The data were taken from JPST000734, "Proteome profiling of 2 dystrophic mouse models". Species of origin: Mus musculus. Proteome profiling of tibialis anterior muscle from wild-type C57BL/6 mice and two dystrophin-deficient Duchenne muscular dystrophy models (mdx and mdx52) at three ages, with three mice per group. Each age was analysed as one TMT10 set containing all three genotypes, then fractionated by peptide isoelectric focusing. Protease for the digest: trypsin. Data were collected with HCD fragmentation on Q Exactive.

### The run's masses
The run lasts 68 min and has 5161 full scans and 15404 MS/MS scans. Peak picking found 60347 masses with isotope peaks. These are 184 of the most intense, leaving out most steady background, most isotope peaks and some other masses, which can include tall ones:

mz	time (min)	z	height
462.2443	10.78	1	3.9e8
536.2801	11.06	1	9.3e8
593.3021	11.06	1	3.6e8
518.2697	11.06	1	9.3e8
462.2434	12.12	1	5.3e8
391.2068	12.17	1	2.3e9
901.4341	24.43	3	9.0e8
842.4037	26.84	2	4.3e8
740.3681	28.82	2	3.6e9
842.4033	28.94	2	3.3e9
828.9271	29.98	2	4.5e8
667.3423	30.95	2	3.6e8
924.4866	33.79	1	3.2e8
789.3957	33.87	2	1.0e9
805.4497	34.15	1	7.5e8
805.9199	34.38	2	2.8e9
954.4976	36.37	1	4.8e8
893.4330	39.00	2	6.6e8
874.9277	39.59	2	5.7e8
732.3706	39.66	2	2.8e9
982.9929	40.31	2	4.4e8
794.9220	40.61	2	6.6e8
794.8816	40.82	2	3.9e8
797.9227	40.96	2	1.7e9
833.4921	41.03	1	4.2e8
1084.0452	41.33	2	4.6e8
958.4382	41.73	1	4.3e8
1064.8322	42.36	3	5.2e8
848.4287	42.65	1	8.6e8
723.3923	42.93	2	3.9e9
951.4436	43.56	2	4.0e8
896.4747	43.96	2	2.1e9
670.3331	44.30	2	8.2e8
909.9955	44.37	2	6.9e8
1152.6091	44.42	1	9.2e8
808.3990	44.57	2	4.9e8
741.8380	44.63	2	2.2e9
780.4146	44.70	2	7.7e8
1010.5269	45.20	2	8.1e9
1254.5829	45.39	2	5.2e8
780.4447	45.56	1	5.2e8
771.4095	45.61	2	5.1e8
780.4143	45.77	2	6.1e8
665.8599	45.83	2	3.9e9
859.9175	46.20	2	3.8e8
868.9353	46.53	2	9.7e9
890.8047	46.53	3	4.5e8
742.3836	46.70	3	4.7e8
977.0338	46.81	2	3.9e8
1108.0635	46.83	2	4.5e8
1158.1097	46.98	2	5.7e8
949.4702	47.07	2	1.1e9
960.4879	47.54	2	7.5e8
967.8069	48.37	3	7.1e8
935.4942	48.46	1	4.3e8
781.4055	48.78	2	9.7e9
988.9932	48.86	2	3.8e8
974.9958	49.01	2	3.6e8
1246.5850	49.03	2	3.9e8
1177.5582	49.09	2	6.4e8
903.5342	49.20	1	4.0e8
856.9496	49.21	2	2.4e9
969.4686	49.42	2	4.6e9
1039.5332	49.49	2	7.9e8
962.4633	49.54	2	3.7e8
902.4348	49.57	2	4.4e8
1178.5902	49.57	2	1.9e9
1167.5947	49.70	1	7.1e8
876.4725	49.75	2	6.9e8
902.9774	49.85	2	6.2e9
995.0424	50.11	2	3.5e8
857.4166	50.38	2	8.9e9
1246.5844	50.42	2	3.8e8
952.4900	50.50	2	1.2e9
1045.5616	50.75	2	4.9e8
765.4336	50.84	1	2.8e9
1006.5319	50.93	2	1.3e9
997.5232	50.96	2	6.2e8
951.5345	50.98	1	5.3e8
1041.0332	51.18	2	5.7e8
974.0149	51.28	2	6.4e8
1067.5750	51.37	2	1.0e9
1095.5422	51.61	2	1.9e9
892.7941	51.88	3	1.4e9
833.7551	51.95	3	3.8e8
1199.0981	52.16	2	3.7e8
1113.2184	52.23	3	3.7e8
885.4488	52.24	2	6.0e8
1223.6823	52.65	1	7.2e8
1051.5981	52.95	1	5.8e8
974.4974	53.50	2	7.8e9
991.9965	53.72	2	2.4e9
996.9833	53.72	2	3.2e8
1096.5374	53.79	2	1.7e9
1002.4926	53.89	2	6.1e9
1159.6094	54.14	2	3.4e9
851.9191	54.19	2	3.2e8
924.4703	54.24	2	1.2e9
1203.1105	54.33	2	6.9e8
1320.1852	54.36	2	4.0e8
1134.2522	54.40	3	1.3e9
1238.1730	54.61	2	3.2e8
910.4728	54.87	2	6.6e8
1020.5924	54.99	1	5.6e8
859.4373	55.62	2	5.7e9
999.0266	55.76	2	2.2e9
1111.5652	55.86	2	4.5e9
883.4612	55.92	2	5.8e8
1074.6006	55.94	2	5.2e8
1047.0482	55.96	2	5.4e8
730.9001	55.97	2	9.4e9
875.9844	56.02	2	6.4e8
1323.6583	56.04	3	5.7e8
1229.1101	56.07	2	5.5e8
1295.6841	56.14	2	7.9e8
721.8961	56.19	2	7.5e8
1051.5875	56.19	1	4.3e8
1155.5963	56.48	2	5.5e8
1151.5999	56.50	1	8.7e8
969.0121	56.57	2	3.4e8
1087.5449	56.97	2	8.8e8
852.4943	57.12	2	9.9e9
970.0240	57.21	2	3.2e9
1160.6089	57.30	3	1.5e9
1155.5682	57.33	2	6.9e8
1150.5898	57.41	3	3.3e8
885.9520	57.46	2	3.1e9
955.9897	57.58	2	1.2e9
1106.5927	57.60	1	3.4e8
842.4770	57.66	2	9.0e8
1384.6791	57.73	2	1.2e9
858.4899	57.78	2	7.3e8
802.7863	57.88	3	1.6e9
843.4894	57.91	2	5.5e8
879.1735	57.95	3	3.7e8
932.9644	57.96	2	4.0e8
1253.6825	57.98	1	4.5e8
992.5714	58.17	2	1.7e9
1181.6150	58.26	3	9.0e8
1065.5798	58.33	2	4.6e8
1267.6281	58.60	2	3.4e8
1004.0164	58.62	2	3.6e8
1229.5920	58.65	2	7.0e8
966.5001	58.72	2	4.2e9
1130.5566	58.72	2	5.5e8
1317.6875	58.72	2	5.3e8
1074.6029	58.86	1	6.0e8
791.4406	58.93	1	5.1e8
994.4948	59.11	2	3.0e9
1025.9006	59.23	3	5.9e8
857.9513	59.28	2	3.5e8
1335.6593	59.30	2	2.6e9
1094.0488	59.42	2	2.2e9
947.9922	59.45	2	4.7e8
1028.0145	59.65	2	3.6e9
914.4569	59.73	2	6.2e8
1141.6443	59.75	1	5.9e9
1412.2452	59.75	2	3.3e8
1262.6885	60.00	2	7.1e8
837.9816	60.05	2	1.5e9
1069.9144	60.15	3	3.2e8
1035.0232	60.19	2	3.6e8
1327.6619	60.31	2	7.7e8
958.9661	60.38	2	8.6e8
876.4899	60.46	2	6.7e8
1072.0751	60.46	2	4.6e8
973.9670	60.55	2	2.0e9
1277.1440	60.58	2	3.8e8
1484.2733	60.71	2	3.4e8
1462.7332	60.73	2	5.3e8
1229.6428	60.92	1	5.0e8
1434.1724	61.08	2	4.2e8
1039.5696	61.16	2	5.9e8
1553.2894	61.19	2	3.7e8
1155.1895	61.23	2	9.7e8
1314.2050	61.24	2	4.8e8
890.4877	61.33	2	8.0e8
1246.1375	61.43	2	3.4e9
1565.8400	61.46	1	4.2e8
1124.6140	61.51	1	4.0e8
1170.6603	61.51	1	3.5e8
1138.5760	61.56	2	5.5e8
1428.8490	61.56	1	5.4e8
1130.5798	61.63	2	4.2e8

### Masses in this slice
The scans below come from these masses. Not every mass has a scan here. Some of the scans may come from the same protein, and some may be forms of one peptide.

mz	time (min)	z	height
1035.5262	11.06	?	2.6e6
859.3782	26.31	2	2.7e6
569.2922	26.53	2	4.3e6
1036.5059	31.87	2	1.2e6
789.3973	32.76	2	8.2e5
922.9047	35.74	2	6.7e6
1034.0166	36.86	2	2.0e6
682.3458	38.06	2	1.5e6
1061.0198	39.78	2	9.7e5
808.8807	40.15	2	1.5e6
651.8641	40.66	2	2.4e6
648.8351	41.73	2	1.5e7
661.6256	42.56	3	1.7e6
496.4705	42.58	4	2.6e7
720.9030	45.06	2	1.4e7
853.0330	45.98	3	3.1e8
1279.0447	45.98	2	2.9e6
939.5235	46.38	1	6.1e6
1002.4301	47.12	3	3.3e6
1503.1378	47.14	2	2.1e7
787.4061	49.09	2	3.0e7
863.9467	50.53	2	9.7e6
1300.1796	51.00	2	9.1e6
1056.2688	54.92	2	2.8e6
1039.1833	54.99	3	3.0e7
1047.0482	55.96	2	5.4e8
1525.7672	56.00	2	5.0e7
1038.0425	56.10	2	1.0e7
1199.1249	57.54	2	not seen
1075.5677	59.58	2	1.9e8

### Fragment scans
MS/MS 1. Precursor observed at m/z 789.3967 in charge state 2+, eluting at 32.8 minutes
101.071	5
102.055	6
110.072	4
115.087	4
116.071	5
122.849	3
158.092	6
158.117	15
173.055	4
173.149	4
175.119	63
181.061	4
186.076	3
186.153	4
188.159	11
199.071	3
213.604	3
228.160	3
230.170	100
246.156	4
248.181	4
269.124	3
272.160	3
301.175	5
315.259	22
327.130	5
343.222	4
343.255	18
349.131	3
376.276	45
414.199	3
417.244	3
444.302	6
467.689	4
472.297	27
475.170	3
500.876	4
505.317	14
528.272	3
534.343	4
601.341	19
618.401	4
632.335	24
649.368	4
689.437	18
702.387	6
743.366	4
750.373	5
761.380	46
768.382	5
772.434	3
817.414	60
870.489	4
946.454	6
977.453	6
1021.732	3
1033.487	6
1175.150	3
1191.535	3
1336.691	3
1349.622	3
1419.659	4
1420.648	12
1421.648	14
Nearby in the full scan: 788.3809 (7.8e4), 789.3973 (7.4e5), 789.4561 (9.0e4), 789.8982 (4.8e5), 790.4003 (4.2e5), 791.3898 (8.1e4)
Fragment matches: Q immonium at 101.071; E immonium at 102.055; y1-NH3 at 158.092; y1 at 175.119; tag ion at 230.170; a1 at 315.259; b1 at 343.255; y3 at 417.244; a2 at 444.302; b2 at 472.297; internal EETD at 475.170; y4-NH3 at 528.272; b3 at 601.341; y5 at 632.335; b4 at 702.387; y6-H2O at 743.366; y6 at 761.380; b5 at 817.414; b6 at 946.454; y8 at 977.453; b7 at 1033.487
ID: [TMT6plex]-LEETDESQLER (confident)

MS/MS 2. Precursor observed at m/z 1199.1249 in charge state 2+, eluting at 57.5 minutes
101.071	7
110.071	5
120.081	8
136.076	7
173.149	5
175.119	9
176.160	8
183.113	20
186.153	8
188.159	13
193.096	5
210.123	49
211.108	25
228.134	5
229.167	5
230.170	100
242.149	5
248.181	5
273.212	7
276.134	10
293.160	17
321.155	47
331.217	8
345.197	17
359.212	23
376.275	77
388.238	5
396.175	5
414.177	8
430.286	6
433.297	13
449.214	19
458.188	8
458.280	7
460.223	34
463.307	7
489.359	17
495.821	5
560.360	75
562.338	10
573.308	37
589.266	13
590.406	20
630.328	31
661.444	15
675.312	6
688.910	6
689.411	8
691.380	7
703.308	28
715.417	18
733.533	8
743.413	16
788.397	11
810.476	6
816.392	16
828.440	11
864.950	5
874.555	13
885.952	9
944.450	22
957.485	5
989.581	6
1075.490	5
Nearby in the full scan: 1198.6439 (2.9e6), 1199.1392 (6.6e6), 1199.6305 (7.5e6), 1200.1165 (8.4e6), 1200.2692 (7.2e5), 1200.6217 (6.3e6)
Fragment matches: Q immonium at 101.071; F immonium at 120.081; tag ion at 230.170; b1 at 345.197; y1 at 376.275; b2 at 460.223; y2 at 489.359; b3 at 589.266; y3 at 590.406; y4 at 661.444; a4 at 675.312; b4 at 703.308; a5 at 788.397; b5 at 816.392; y6 at 874.555; b6 at 944.450; y7 at 989.581; b7 at 1075.490
ID: [TMT6plex]-DDENLQMSFVDNVATLK[TMT6plex] (confident)

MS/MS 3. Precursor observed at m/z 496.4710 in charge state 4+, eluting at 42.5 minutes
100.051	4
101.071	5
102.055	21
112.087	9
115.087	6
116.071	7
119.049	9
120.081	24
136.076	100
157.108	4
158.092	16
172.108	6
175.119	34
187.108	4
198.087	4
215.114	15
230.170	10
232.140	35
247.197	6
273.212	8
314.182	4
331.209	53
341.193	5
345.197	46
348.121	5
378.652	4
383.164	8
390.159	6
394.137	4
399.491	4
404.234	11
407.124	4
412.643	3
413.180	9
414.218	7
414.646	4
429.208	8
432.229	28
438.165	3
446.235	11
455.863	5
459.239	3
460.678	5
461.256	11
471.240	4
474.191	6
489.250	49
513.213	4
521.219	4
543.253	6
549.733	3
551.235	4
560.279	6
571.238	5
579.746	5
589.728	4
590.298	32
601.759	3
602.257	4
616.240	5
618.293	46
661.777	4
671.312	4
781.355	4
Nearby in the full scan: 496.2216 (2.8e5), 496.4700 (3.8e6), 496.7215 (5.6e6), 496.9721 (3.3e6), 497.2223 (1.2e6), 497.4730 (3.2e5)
Fragment matches: Q immonium at 101.071; E immonium at 102.055; R-NH3 immonium at 112.087; F immonium at 120.081; Y immonium at 136.076; y1-H2O at 157.108; y1-NH3 at 158.092; y1 at 175.119; y2-NH3 at 215.114; tag ion at 230.170; y2 at 232.140; y3-NH3 at 314.182; y3 at 331.209; b1 at 345.197; a2 at 404.234; b2-H2O at 414.218; y4-NH3 at 429.208; b2 at 432.229; y4 at 446.235; a3 at 461.256; b3-H2O at 471.240; b3 at 489.250; y5-NH3 at 543.253; y9++ at 551.235; y5 at 560.279; a4 at 590.298; y10++ at 601.759; y10++ M+1 at 602.257; b4 at 618.293; y6-NH3 at 671.312; b5 at 781.355
ID: [TMT6plex]-DSGEYTFEVQNDVGR with a calcium ion in place of two protons (+37.947 Da) (unlocalised) (fairly confident)

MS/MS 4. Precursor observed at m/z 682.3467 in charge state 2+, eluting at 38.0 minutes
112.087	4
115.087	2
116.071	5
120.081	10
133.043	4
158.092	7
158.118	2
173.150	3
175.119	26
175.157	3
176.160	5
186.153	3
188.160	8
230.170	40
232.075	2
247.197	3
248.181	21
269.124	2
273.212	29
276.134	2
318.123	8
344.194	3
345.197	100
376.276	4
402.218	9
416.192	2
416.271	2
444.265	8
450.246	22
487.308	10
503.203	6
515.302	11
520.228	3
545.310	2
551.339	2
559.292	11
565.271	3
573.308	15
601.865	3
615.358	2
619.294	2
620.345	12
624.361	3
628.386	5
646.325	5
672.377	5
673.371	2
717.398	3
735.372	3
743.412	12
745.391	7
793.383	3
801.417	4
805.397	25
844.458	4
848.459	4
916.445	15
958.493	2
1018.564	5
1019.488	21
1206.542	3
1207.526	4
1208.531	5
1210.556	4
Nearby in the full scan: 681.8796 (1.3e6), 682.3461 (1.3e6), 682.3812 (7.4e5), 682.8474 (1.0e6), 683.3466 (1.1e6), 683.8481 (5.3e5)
Fragment matches: R-NH3 immonium at 112.087; C(cam) immonium at 133.043; y1-NH3 at 158.092; y1 at 175.119; tag ion at 230.170; internal AC[Carbamidomethyl] at 232.075; y2-NH3 at 318.123; b1 at 345.197; a2 at 416.271; b2 at 444.265; y5-NH3 at 503.203; y5 at 520.228; b3 at 559.292; y6 at 619.294; b4 at 646.325; a5 at 717.398; b5 at 745.391; y8 at 805.397; b6 at 844.458; b8 at 958.493; y10 at 1019.488
ID: [TMT6plex]-N[Deamidated]VDSVVGGAC[Carbamidomethyl]R (confident)

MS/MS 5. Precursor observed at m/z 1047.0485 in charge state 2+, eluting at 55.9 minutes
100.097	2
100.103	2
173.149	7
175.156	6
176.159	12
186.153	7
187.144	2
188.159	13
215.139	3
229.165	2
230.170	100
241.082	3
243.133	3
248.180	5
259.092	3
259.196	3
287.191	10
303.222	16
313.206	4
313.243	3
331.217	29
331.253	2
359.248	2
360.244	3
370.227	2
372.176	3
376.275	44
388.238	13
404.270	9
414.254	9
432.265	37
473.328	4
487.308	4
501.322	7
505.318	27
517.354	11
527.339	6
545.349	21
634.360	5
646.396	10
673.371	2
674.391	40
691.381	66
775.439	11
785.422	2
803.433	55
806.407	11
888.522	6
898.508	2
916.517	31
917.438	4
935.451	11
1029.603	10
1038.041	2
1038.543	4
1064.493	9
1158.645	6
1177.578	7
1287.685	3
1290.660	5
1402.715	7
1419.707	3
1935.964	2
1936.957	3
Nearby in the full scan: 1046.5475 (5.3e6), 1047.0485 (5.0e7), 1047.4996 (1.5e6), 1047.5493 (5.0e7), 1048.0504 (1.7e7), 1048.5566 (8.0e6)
Fragment matches: internal TL-CO at 187.144; internal TL at 215.139; tag ion at 230.170; internal EE-H2O at 241.082; internal LE at 243.133; internal EE at 259.092; a1 at 303.222; b1 at 331.217; y1-NH3 at 359.248; internal LEE at 372.176; y1 at 376.275; a2 at 404.270; b2-H2O at 414.254; b2 at 432.265; y2-H2O at 487.308; y2 at 505.318; a3 at 517.354; b3-H2O at 527.339; b3 at 545.349; y3 at 634.360; a4 at 646.396; y4-H2O at 673.371; b4 at 674.391; y4 at 691.381; a5 at 775.439; b5-H2O at 785.422; b5 at 803.433; y5 at 806.407; a6 at 888.522; b6-H2O at 898.508; b6 at 916.517; y6-H2O at 917.438; y6 at 935.451; b7 at 1029.603; p-H2O++ at 1038.041; p-NH3++ at 1038.543; y7 at 1064.493; b8 at 1158.645; y8 at 1177.578; b9 at 1287.685; y9 at 1290.660; b10 at 1402.715; y10 at 1419.707
ID: [TMT6plex]-TTLEELLEEDGEEK[TMT6plex] (confident)

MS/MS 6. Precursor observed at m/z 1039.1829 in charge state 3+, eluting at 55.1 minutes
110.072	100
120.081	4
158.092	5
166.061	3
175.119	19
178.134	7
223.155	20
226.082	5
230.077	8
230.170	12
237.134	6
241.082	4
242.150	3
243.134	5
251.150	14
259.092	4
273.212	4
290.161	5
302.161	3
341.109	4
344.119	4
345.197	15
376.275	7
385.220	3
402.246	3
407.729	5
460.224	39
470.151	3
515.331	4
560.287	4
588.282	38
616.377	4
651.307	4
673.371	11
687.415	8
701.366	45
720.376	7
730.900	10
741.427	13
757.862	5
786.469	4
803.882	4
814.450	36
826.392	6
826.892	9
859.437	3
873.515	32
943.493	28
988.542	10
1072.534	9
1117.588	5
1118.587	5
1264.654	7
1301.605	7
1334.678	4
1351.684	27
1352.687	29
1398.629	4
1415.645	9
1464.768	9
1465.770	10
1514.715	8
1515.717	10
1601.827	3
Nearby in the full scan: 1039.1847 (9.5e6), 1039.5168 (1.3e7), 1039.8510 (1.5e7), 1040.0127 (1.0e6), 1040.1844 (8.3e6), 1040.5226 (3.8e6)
Fragment matches: H immonium at 110.072; F immonium at 120.081; y1-NH3 at 158.092; y1 at 175.119; internal HI-CO at 223.155; internal ND at 230.077; tag ion at 230.170; internal VH at 237.134; internal EE-H2O at 241.082; internal QI at 242.150; internal LE at 243.134; internal HI at 251.150; internal EE at 259.092; internal NDN at 344.119; b1 at 345.197; y3-NH3 at 385.220; y3 at 402.246; b2 at 460.224; y4 at 515.331; a3 at 560.287; b3 at 588.282; y5 at 616.377; a4 at 673.371; y6 at 687.415; b4 at 701.366; b5 at 814.450; b12++ at 826.392; b12++ M+1 at 826.892; y8 at 873.515; b6 at 943.493; y9 at 988.542; b7 at 1072.534; y10 at 1117.588; y10 M+1 at 1118.587; y11 at 1264.654; b9 at 1301.605; y12 at 1351.684; y12 M+1 at 1352.687; b10-NH3 at 1398.629; b10 at 1415.645; y13 at 1464.768; y13 M+1 at 1465.770; b11 at 1514.715; b11 M+1 at 1515.717; y14 at 1601.827
ID: [TMT6plex]-DDQILEENDNVHISFEDSVATLQVR (confident)

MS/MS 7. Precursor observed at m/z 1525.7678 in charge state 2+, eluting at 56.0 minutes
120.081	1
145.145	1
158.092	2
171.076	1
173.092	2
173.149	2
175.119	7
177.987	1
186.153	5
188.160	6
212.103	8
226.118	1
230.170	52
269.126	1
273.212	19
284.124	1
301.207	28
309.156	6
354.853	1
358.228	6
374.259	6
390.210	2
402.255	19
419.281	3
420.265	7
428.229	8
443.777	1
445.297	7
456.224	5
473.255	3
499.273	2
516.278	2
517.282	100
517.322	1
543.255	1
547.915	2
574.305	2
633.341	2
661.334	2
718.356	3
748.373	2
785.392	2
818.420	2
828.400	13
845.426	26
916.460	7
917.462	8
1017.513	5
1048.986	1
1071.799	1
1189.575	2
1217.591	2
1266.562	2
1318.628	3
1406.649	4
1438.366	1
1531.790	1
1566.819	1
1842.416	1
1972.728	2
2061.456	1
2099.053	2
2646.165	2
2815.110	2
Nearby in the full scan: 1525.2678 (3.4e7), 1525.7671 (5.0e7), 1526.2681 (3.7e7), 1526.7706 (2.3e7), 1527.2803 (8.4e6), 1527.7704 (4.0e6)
Fragment matches: F immonium at 120.081; y1-NH3 at 158.092; internal AT at 173.092; y1 at 175.119; internal PN at 212.103; tag ion at 230.170; a1 at 273.212; b1 at 301.207; internal PPN at 309.156; a2 at 374.259; y3 at 390.210; b2 at 402.255; internal PPNF at 456.224; b3-H2O at 499.273; b3 at 517.282; internal PPNFS at 543.255; b4 at 574.305; a5 at 633.341; b5 at 661.334; b6 at 718.356; y6 at 748.373; b7-H2O at 828.400; y7 at 845.426; y8 at 916.460; y8 M+1 at 917.462; y9 at 1017.513; y11 at 1217.591; y12 at 1318.628; b13 at 1406.649
ID: [TMT6plex]-ATN[Deamidated]GSGQATSTAELLVTAETAPPNFSQR as its M+1 isotope (fairly confident)

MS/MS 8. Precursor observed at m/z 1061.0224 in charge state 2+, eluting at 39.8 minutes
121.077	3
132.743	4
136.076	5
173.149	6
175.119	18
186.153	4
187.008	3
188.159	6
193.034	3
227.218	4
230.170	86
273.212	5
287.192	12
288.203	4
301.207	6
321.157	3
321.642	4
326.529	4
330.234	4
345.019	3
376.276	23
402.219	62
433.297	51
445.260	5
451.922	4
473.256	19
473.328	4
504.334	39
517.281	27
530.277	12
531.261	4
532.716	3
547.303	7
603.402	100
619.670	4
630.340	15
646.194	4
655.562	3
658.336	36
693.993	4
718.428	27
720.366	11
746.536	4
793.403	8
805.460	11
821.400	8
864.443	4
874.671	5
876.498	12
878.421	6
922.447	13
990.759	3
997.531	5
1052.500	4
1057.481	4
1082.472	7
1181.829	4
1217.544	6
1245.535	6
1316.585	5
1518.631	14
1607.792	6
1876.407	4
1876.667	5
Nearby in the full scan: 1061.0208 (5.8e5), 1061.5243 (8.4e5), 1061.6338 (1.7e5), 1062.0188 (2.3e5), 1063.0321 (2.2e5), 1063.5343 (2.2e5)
Fragment matches: Y immonium at 136.076; tag ion at 230.170; b1 at 287.192; y1 at 376.276; b2 at 402.219; y2 at 433.297; a3 at 445.260; b3 at 473.256; y3 at 504.334; b4 at 530.277; y4 at 603.402; a5 at 630.340; b5 at 658.336; y5 at 718.428; a6 at 793.403; y6 at 805.460; b6 at 821.400; y7 at 876.498; b7 at 922.447; p-NH3++ at 1052.500; b8 at 1082.472; a9 at 1217.544; b9 at 1245.535; b10 at 1316.585; b12 at 1518.631
ID: [TMT6plex]-GDAGQYTC[Carbamidomethyl]YASN[Deamidated]VAGK[TMT6plex] (confident)

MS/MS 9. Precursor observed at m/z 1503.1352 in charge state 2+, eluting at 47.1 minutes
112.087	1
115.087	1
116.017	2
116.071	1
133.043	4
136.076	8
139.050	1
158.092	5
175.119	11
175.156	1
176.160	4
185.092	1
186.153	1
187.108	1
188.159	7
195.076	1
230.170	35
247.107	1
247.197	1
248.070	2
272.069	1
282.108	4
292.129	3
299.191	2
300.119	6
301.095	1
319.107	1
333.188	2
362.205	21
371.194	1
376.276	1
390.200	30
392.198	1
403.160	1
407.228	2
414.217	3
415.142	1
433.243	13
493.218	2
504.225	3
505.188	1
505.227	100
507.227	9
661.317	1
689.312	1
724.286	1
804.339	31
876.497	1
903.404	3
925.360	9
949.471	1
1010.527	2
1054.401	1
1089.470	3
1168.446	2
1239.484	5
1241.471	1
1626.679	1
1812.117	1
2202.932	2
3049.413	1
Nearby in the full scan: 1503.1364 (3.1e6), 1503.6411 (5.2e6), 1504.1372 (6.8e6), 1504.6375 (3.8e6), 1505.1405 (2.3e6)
Fragment matches: R-NH3 immonium at 112.087; C(cam) immonium at 133.043; Y immonium at 136.076; y1-NH3 at 158.092; y1 at 175.119; internal PS at 185.092; tag ion at 230.170; internal SC[Carbamidomethyl] at 248.070; internal DPS-H2O at 282.108; internal YQ at 292.129; internal DPS at 300.119; internal SC[Carbamidomethyl]A-H2O at 301.095; internal SC[Carbamidomethyl]A at 319.107; y3 at 333.188; a1 at 362.205; b1 at 390.200; internal DPSD at 415.142; y4 at 493.218; b2 at 505.227; a4 at 661.317; b4 at 689.312; y6 at 724.286; b5 at 804.339; b6 at 903.404; y9 at 925.360; y10 at 1054.401; b8 at 1089.470; y11 at 1168.446; y12 at 1239.484
ID: [TMT6plex]-C[Carbamidomethyl]DPSDVGEYQC[Carbamidomethyl]IIANEGGSC[Carbamidomethyl]AC[Carbamidomethyl]SAR (confident)

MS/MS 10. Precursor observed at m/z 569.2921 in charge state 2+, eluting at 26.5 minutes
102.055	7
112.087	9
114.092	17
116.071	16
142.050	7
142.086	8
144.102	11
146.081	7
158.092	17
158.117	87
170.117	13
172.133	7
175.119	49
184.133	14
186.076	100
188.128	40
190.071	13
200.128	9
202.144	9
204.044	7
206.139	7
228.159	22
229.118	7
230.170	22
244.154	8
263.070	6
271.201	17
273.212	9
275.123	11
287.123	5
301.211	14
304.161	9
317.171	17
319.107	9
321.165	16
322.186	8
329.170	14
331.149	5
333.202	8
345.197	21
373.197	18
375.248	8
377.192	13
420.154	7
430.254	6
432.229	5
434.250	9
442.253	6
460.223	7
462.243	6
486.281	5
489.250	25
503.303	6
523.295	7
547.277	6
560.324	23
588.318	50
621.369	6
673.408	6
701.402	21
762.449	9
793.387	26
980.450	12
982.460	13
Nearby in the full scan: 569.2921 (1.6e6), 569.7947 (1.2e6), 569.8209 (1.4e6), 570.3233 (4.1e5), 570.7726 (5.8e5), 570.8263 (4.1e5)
Fragment matches: no assignments
ID: not identified

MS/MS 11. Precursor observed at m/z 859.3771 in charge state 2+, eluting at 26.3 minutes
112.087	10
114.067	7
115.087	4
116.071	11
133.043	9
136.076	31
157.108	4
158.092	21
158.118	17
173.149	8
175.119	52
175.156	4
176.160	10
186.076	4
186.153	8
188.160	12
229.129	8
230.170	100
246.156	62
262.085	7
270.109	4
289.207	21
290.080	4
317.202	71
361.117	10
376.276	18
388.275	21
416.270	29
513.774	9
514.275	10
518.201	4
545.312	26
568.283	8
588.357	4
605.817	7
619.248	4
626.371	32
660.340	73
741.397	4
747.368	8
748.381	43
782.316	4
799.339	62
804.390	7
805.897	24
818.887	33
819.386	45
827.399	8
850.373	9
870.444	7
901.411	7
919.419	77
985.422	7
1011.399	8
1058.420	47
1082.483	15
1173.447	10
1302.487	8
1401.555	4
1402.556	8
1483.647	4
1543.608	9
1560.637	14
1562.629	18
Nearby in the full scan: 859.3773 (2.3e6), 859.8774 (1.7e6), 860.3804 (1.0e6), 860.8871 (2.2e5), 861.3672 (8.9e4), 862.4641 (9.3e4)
Fragment matches: R-NH3 immonium at 112.087; C(cam) immonium at 133.043; Y immonium at 136.076; y1-H2O at 157.108; y1-NH3 at 158.092; y1 at 175.119; y2-NH3 at 229.129; tag ion at 230.170; y2 at 246.156; internal TC[Carbamidomethyl] at 262.085; a1 at 289.207; internal C[Carbamidomethyl]E at 290.080; b1 at 317.202; internal C[Carbamidomethyl]EA at 361.117; a2 at 388.275; b2 at 416.270; y4-NH3 at 518.201; b3 at 545.312; y5-NH3 at 619.248; b4 at 660.340; b5 at 747.368; y6-NH3 at 782.316; y6 at 799.339; b6 at 804.390; p-H2O++ at 850.373; b7-H2O at 901.411; b7 at 919.419; y9 at 1058.420; b8 at 1082.483; y10 at 1173.447; y11 at 1302.487; y12 at 1401.555
ID: [TMT6plex]-SVEDSGDYTC[Carbamidomethyl]EAR (confident)

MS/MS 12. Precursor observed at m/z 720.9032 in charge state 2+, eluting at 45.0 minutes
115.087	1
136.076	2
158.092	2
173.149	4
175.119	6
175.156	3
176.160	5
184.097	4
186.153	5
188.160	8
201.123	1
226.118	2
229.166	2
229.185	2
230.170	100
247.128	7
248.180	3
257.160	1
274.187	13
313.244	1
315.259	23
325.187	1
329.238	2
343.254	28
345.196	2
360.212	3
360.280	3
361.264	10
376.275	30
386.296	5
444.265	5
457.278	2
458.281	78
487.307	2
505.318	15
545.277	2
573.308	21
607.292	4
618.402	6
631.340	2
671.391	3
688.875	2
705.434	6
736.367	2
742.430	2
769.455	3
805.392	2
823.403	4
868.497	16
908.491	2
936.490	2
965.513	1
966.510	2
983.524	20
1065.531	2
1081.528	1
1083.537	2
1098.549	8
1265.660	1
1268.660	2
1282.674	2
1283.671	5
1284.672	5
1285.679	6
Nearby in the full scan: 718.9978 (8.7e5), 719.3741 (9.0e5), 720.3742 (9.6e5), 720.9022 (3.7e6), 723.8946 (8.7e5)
Fragment matches: Y immonium at 136.076; internal SI at 201.123; tag ion at 230.170; a1 at 315.259; b1 at 343.254; y1 at 376.275; b2 at 458.281; y2-H2O at 487.307; y2 at 505.318; b3 at 573.308; y3 at 618.402; y4 at 705.434; b4 at 736.367; b5-H2O at 805.392; b5 at 823.403; y5 at 868.497; a6 at 908.491; b6 at 936.490; y6-H2O at 965.513; y6-H2O M+1 at 966.510; y6 at 983.524; b7 at 1065.531; y7-NH3 at 1081.528; y7 at 1098.549
ID: [TMT6plex]-LN[Deamidated]DYSIEK[TMT6plex] (confident)

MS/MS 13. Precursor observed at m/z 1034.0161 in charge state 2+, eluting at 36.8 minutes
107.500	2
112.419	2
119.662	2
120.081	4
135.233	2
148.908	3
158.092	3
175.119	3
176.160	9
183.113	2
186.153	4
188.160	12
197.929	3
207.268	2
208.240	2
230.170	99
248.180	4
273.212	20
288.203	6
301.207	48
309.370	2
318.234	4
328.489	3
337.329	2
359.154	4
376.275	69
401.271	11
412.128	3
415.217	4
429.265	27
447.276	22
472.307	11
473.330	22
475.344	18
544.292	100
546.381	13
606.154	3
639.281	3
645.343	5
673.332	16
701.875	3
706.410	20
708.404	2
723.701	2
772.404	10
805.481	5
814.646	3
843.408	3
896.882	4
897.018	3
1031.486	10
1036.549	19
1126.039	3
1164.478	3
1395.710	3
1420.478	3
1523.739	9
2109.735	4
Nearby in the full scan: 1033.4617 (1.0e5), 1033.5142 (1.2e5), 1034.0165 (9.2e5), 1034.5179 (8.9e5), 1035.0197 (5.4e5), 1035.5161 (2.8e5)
Fragment matches: tag ion at 230.170; a1 at 273.212; b1 at 301.207; internal VGSD at 359.154; y1 at 376.275; a2 at 401.271; b2 at 429.265; y2 at 475.344; b3 at 544.292; y3 at 546.381; a4 at 645.343; b4 at 673.332; y4 at 706.410; b5 at 772.404; y5 at 805.481; b8 at 1031.486; y7 at 1036.549; y12 at 1523.739
ID: [TMT6plex]-AQN[Deamidated]EVGSDAC[Carbamidomethyl]VC[Carbamidomethyl]AVK[TMT6plex] (confident)

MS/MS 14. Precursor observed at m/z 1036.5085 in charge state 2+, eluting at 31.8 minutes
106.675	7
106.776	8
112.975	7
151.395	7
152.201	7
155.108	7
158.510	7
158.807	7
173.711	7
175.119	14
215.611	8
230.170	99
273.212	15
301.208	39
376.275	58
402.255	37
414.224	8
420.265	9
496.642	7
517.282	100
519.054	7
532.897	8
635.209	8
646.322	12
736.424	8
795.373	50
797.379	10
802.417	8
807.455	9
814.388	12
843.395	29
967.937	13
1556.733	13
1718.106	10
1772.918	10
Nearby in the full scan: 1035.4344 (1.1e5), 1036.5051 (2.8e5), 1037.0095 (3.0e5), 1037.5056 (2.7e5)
Fragment matches: tag ion at 230.170; a1 at 273.212; b1 at 301.208; y1 at 376.275; b2 at 402.255; b3 at 517.282; b4 at 646.322; y4 at 736.424; b6 at 802.417; y5 at 807.455
ID: [TMT6plex]-ATN[Deamidated]EVGSDTC[Carbamidomethyl]AC[Carbamidomethyl]TVK[TMT6plex] (confident)

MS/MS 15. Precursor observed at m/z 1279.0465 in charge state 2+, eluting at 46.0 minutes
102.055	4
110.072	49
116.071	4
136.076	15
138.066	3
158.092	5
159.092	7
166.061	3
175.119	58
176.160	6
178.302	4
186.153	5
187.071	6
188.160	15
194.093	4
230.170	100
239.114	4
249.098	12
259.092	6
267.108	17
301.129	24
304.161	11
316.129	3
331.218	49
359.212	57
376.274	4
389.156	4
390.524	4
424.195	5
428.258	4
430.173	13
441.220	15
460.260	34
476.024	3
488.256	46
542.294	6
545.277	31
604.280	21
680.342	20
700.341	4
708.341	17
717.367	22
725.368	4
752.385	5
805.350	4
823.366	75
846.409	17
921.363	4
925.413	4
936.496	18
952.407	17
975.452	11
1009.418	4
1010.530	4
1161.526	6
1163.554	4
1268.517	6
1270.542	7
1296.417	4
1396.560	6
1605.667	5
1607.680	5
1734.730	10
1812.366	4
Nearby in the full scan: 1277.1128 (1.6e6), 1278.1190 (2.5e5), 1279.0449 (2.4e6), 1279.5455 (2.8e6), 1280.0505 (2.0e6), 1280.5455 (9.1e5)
Fragment matches: E immonium at 102.055; H immonium at 110.072; Y immonium at 136.076; y1-NH3 at 158.092; W immonium at 159.092; y1 at 175.119; internal EG at 187.071; tag ion at 230.170; internal HE-CO at 239.114; internal HE-H2O at 249.098; internal EE at 259.092; internal HE at 267.108; internal YH at 301.129; y2 at 304.161; internal EW at 316.129; a1 at 331.218; b1 at 359.212; y3-NH3 at 424.195; internal YHE at 430.173; y3 at 441.220; a2 at 460.260; b2 at 488.256; b3 at 545.277; y4 at 604.280; a4 at 680.342; y5-NH3 at 700.341; b4 at 708.341; y5 at 717.367; b5-H2O at 805.350; b5 at 823.366; y6 at 846.409; b6 at 952.407; y7 at 975.452; y8 at 1161.526; p-NH3++ at 1270.542; b10 at 1396.560; y12 at 1605.667; y13 at 1734.730
ID: [TMT6plex]-EEGYDEGEEEWEEIYHER (confident)

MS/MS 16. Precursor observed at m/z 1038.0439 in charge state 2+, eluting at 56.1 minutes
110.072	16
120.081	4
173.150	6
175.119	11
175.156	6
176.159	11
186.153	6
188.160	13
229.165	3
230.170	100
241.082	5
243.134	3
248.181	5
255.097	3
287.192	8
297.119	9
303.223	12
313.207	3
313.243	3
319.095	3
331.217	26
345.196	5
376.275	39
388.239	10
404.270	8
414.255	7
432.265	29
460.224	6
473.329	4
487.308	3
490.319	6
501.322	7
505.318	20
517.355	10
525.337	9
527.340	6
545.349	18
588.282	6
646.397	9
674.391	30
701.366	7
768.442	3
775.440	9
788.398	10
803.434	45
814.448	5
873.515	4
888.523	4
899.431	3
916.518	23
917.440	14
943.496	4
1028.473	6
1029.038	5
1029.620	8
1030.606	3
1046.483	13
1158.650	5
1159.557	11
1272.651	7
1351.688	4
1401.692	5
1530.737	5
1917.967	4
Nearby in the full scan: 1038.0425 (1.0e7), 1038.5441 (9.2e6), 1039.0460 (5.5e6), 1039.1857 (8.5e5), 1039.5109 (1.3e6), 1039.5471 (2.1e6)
Relative to scan 5, the neutral mass is about 18.01 Da lighter. Recurring here: scan 5's b2, b3, b4, b5, b6, b8, y1 and y2. Moved by the same mass: that scan's y5 to 788.398, y6 to 917.440, y7 to 1046.483, y8 to 1159.557, y9 to 1272.651.
Fragment matches: tag ion at 230.170; internal LE at 243.134; a1 at 303.223; b1 at 331.217; y1 at 376.275; a2 at 404.270; b2-H2O at 414.255; b2 at 432.265; y2-H2O at 487.308; y2 at 505.318; a3 at 517.355; b3-H2O at 527.340; b3 at 545.349; a4 at 646.397; b4 at 674.391; a5 at 775.440; y5 at 788.398; b5 at 803.434; a6 at 888.523; y6-H2O at 899.431; b6 at 916.518; y6 at 917.440; y7-H2O at 1028.473; p-H2O++ at 1029.038; y7 at 1046.483; b8 at 1158.650; y8 at 1159.557; y9 at 1272.651; y10 at 1401.692; y11 at 1530.737
ID: [TMT6plex]-TTLEELLEED[Dehydrated]GEEK[TMT6plex] (leaning); [TMT6plex]-TTLEELLEEDGE[Dehydrated]EK[TMT6plex] (doubtful)
The fragments leave the site open.

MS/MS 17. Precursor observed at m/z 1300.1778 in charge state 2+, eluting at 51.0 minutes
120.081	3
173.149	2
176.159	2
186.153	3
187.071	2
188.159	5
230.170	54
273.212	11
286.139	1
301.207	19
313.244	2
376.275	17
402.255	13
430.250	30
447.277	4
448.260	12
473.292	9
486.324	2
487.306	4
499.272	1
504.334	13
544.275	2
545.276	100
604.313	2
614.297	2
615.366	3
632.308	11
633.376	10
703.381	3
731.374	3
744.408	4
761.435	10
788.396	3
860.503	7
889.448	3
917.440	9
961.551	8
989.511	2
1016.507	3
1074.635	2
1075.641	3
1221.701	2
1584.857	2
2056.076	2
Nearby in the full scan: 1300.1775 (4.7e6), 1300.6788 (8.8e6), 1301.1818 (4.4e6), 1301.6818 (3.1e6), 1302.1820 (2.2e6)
Fragment matches: F immonium at 120.081; internal GE at 187.071; tag ion at 230.170; a1 at 273.212; internal VGE at 286.139; b1 at 301.207; y1 at 376.275; a2 at 402.255; b2 at 430.250; y2-H2O at 486.324; y2-NH3 at 487.306; y2 at 504.334; b3 at 545.276; a4 at 604.313; b4-H2O at 614.297; y3-H2O at 615.366; b4 at 632.308; y3 at 633.376; a5 at 703.381; b5 at 731.374; y4-NH3 at 744.408; y4 at 761.435; b6 at 788.396; y5 at 860.503; a7 at 889.448; b7 at 917.440; y6 at 961.551; b8 at 1016.507; y7 at 1074.635; y7 M+1 at 1075.641; y8 at 1221.701
ID: [TMT6plex]-AEN[Deamidated]SVGEVSSSTFLTVQEQK[TMT6plex] (confident)

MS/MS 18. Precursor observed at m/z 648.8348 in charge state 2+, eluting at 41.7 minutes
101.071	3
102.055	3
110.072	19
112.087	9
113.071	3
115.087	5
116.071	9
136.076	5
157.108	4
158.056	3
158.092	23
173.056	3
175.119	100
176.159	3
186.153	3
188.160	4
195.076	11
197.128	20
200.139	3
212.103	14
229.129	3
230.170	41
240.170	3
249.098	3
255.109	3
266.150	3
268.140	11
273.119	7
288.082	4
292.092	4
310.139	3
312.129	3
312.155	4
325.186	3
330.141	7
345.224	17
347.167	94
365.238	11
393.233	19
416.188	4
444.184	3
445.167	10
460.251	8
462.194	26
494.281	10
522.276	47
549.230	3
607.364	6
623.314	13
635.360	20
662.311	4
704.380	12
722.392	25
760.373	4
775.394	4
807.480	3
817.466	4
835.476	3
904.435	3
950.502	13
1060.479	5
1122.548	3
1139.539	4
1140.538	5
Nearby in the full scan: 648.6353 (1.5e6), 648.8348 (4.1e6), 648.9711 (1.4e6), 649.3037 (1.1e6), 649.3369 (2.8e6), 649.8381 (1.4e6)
Fragment matches: E immonium at 102.055; R-NH3 immonium at 112.087; Y immonium at 136.076; y1-H2O at 157.108; y1-NH3 at 158.092; internal DG at 173.056; y1 at 175.119; tag ion at 230.170; y2-NH3 at 273.119; internal DGD at 288.082; y3-NH3 at 330.141; y3 at 347.167; a1 at 365.238; b1 at 393.233; y4-H2O at 444.184; y4-NH3 at 445.167; y4 at 462.194; a2 at 494.281; b2 at 522.276; a3 at 607.364; b3 at 635.360; y6 at 662.311; b4-H2O at 704.380; b4 at 722.392; y7 at 775.394; a5 at 807.480; b5-H2O at 817.466; b5 at 835.476; y8 at 904.435; b6 at 950.502; b8 at 1122.548
ID: [TMT6plex]-YEISIDGDR (confident)

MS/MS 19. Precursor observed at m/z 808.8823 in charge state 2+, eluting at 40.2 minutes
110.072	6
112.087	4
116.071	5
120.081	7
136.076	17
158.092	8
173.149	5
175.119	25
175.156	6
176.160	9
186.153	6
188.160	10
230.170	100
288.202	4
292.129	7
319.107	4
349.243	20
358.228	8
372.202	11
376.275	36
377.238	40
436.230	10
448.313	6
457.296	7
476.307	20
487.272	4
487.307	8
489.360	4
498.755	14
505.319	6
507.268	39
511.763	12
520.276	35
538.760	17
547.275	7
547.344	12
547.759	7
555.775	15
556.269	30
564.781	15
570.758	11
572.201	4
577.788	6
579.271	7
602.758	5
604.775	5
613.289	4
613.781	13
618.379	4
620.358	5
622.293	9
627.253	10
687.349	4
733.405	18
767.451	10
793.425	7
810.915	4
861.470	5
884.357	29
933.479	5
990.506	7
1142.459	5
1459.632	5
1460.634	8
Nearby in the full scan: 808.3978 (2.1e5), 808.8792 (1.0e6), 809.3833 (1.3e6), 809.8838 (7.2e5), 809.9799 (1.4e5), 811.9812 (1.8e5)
Fragment matches: R-NH3 immonium at 112.087; F immonium at 120.081; Y immonium at 136.076; y1-NH3 at 158.092; y1 at 175.119; tag ion at 230.170; a1 at 349.243; b1 at 377.238; a2 at 448.313; b2 at 476.307; b3 at 547.344; b4 at 618.379; y4 at 627.253; b5 at 733.405; b7 at 861.470; y7 at 884.357; b8 at 990.506
ID: [TMT6plex]-FVAADAGEYQ[Deamidated]C[Carbamidomethyl]R (confident)

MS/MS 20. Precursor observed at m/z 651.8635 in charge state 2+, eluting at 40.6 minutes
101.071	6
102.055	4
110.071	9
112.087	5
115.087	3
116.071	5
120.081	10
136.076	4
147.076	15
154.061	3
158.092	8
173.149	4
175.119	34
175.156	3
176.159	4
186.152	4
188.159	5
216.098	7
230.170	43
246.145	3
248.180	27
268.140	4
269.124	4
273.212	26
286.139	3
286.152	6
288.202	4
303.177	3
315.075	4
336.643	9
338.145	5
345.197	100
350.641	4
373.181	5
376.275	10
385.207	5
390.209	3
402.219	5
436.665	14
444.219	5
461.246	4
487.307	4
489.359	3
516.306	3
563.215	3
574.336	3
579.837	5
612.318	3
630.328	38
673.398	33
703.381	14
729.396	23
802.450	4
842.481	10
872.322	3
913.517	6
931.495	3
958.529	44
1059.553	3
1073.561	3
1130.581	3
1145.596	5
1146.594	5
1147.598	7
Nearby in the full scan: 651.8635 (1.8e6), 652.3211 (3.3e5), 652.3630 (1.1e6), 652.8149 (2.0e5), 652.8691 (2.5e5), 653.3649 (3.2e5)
Fragment matches: Q immonium at 101.071; R-NH3 immonium at 112.087; y1-NH3 at 158.092; y1 at 175.119; internal SQ at 216.098; tag ion at 230.170; internal GIN[Deamidated] at 286.139; y2-NH3 at 286.152; y2 at 303.177; b1 at 345.197; y3-NH3 at 373.181; internal GIN[Deamidated]V at 385.207; y3 at 390.209; b2 at 402.219; y4-NH3 at 444.219; y4 at 461.246; a3 at 487.307; b4-H2O at 612.318; b4 at 630.328; y6 at 673.398; b5 at 729.396; b6 at 842.481; b7 at 913.517; y9 at 958.529
ID: [TMT6plex]-N[Deamidated]GIN[Deamidated]VIASQR (confident)

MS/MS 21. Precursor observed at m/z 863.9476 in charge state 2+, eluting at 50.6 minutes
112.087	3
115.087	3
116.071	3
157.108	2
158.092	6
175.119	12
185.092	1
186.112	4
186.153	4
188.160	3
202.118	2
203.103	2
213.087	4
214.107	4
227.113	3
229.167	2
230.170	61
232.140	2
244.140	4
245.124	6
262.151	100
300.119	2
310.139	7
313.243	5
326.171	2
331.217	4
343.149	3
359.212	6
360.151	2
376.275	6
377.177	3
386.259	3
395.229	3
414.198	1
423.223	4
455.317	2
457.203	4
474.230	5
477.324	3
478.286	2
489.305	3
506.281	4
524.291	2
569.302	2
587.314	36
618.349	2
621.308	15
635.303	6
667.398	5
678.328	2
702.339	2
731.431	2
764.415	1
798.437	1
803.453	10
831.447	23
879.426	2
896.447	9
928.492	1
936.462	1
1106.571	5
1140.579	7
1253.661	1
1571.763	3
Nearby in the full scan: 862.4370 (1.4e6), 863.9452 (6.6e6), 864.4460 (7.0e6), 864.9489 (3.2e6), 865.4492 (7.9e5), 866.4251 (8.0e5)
Fragment matches: R-NH3 immonium at 112.087; y1-H2O at 157.108; y1-NH3 at 158.092; y1 at 175.119; internal PD-CO at 185.092; internal PD at 213.087; tag ion at 230.170; y2-H2O at 244.140; y2-NH3 at 245.124; y2 at 262.151; internal PDS at 300.119; internal PPD at 310.139; internal K[Succinyl]P at 326.171; y3-NH3 at 360.151; y3 at 377.177; internal K[Succinyl]PP at 423.223; y4-NH3 at 457.203; y4 at 474.230; y5-H2O at 569.302; y5 at 587.314; internal PPDIPD at 635.303; y6 at 702.339; a4 at 803.453; b4 at 831.447; y8-NH3 at 879.426; y8 at 896.447; b5 at 928.492; b7 at 1140.579; b8 at 1253.661
ID: [TMT6plex]-LEMK[Succinyl]PPDIPDSR (leaning)

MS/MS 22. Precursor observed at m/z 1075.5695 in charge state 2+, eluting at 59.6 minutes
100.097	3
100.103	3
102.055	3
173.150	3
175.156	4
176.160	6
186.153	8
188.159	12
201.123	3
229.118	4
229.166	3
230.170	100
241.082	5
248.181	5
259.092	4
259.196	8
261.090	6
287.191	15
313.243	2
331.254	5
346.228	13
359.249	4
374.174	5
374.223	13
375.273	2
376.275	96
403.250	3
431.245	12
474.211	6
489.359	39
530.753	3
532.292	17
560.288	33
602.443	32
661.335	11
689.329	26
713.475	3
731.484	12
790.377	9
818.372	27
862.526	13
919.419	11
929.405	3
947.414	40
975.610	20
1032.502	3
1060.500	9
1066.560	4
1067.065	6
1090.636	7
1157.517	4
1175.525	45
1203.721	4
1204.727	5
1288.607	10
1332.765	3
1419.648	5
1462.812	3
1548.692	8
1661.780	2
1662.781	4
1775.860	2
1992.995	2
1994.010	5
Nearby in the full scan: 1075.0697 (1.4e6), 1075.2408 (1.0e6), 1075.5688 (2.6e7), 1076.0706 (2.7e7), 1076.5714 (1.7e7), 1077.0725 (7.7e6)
Fragment matches: E immonium at 102.055; internal ID-CO at 201.123; internal ID at 229.118; tag ion at 230.170; internal EE-H2O at 241.082; internal EE at 259.092; a1 at 259.196; internal ME at 261.090; b1 at 287.191; a2 at 346.228; y1-NH3 at 359.249; internal IME at 374.174; b2 at 374.223; y1 at 376.275; a3 at 403.250; b3 at 431.245; y2 at 489.359; a4 at 532.292; b4 at 560.288; y3 at 602.443; a5 at 661.335; b5 at 689.329; y4-H2O at 713.475; y4 at 731.484; a6 at 790.377; b6 at 818.372; y5 at 862.526; a7 at 919.419; b7-H2O at 929.405; b7 at 947.414; y6 at 975.610; a8 at 1032.502; b8 at 1060.500; p-H2O++ at 1066.560; p-H2O++ M+1 at 1067.065; y7 at 1090.636; b9-H2O at 1157.517; b9 at 1175.525; y8 at 1203.721; y8 M+1 at 1204.727; b10 at 1288.607; y9 at 1332.765; b11 at 1419.648; b12 at 1548.692; b13 at 1661.780; b13 M+1 at 1662.781
ID: [TMT6plex]-GSGEEEEIDIMELLK[TMT6plex] (confident)

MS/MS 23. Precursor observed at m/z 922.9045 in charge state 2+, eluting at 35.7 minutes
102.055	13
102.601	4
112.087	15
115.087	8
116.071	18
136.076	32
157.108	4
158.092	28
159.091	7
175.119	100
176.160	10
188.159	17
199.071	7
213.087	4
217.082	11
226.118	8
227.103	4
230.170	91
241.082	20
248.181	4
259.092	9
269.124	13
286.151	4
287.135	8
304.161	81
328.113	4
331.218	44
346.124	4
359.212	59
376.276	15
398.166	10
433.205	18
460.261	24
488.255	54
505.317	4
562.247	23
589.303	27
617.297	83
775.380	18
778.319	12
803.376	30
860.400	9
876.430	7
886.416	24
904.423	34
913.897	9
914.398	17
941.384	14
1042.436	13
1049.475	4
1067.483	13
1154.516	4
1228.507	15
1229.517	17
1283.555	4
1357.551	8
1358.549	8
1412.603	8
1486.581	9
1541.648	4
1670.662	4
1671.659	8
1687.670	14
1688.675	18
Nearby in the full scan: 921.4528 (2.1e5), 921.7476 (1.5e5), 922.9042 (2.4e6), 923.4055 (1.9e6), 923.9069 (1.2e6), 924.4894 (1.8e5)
Fragment matches: E immonium at 102.055; R-NH3 immonium at 112.087; Y immonium at 136.076; y1-H2O at 157.108; y1-NH3 at 158.092; W immonium at 159.091; y1 at 175.119; internal SE-H2O at 199.071; internal SE at 217.082; tag ion at 230.170; internal EE-H2O at 241.082; internal EE at 259.092; y2-H2O at 286.151; y2-NH3 at 287.135; y2 at 304.161; internal SEE-H2O at 328.113; a1 at 331.218; internal SEE at 346.124; b1 at 359.212; y3 at 433.205; a2 at 460.261; b2 at 488.255; y4 at 562.247; a3 at 589.303; b3 at 617.297; a4 at 775.380; y6 at 778.319; b4 at 803.376; a5 at 876.430; b5-H2O at 886.416; b5 at 904.423; p-H2O++ at 913.897; p-NH3++ at 914.398; y7 at 941.384; y8 at 1042.436; b6-H2O at 1049.475; b6 at 1067.483; b7 at 1154.516; y9 at 1228.507; y9 M+1 at 1229.517; b8 at 1283.555; y10 at 1357.551; y10 M+1 at 1358.549; b9 at 1412.603; y11 at 1486.581; b10 at 1541.648
ID: [TMT6plex]-EEEWTYSEEEER (confident)

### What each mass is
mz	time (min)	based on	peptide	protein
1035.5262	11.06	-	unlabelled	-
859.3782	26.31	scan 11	[TMT6plex]-SVEDSGDYTC[Carbamidomethyl]EAR	Ttn
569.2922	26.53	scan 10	unlabelled	-
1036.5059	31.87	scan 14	[TMT6plex]-ATN[Deamidated]EVGSDTC[Carbamidomethyl]AC[Carbamidomethyl]TVK[TMT6plex]	Ttn
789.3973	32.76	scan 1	[TMT6plex]-LEETDESQLER	Ttn
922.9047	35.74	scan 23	[TMT6plex]-EEEWTYSEEEER	Ttn
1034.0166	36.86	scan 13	[TMT6plex]-AQN[Deamidated]EVGSDAC[Carbamidomethyl]VC[Carbamidomethyl]AVK[TMT6plex]	Ttn
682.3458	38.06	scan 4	[TMT6plex]-N[Deamidated]VDSVVGGAC[Carbamidomethyl]R	Ttn
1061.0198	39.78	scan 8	[TMT6plex]-GDAGQYTC[Carbamidomethyl]YASN[Deamidated]VAGK[TMT6plex]	Ttn
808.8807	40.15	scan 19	[TMT6plex]-FVAADAGEYQ[Deamidated]C[Carbamidomethyl]R	Ttn
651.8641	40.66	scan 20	[TMT6plex]-N[Deamidated]GIN[Deamidated]VIASQR	Ttn
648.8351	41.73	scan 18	[TMT6plex]-YEISIDGDR	Ttn
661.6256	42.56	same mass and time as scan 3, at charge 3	[TMT6plex]-DSGEYTFEVQNDVGR, carrying a calcium ion in place of two protons (+37.947 Da) at an undetermined site	Ttn
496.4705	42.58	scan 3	[TMT6plex]-DSGEYTFEVQNDVGR + a calcium ion in place of two protons (+37.947 Da) (site open)	Ttn
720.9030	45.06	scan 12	[TMT6plex]-LN[Deamidated]DYSIEK[TMT6plex]	Ttn
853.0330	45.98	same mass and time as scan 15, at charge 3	[TMT6plex]-EEGYDEGEEEWEEIYHER	Ttn
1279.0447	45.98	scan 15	[TMT6plex]-EEGYDEGEEEWEEIYHER	Ttn
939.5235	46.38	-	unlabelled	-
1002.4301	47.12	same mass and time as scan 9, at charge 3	[TMT6plex]-C[Carbamidomethyl]DPSDVGEYQC[Carbamidomethyl]IIANEGGSC[Carbamidomethyl]AC[Carbamidomethyl]SAR	Ttn
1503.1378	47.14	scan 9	[TMT6plex]-C[Carbamidomethyl]DPSDVGEYQC[Carbamidomethyl]IIANEGGSC[Carbamidomethyl]AC[Carbamidomethyl]SAR	Ttn
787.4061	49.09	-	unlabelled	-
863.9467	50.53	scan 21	[TMT6plex]-LEMK[Succinyl]PPDIPDSR (uncertain)	Ttn, if the peptide is right
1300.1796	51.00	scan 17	[TMT6plex]-AEN[Deamidated]SVGEVSSSTFLTVQEQK[TMT6plex]	Ttn
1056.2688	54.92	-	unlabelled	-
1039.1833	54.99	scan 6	[TMT6plex]-DDQILEENDNVHISFEDSVATLQVR	Ttn
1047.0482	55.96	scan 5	[TMT6plex]-TTLEELLEEDGEEK[TMT6plex]	Ttn
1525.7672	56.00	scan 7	[TMT6plex]-ATN[Deamidated]GSGQATSTAELLVTAETAPPNFSQR as its M+1 isotope	Ttn
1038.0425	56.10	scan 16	[TMT6plex]-TTLEELLEED[Dehydrated]GEEK[TMT6plex] (site uncertain)	Ttn
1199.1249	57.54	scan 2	[TMT6plex]-DDENLQMSFVDNVATLK[TMT6plex]	Ttn
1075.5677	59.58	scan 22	[TMT6plex]-GSGEEEEIDIMELLK[TMT6plex]	Ttn

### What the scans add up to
- Scans 1, 2, 3, 4, 5, 6, 7, 8, 9, 11, 12, 13, 14, 15, 16, 17, 18, 19, 20, 22 and 23: 20 peptides of Titin (Ttn, A2ASS6). These scans cover residues 82-109, 1267-1280, 1449-1459, 5009-5019, 5343-5354, 5533-5547, 5905-5929, 5972-5996, 6479-6493, 7105-7121, 7420-7434, 8165-8180, 8257-8269, 8762-8769, 8792-8801, 8923-8942, 9458-9472, 9591-9599, 10017-10034 and 10371-10382 of its 35213 residues. Scan 21 may belong here too.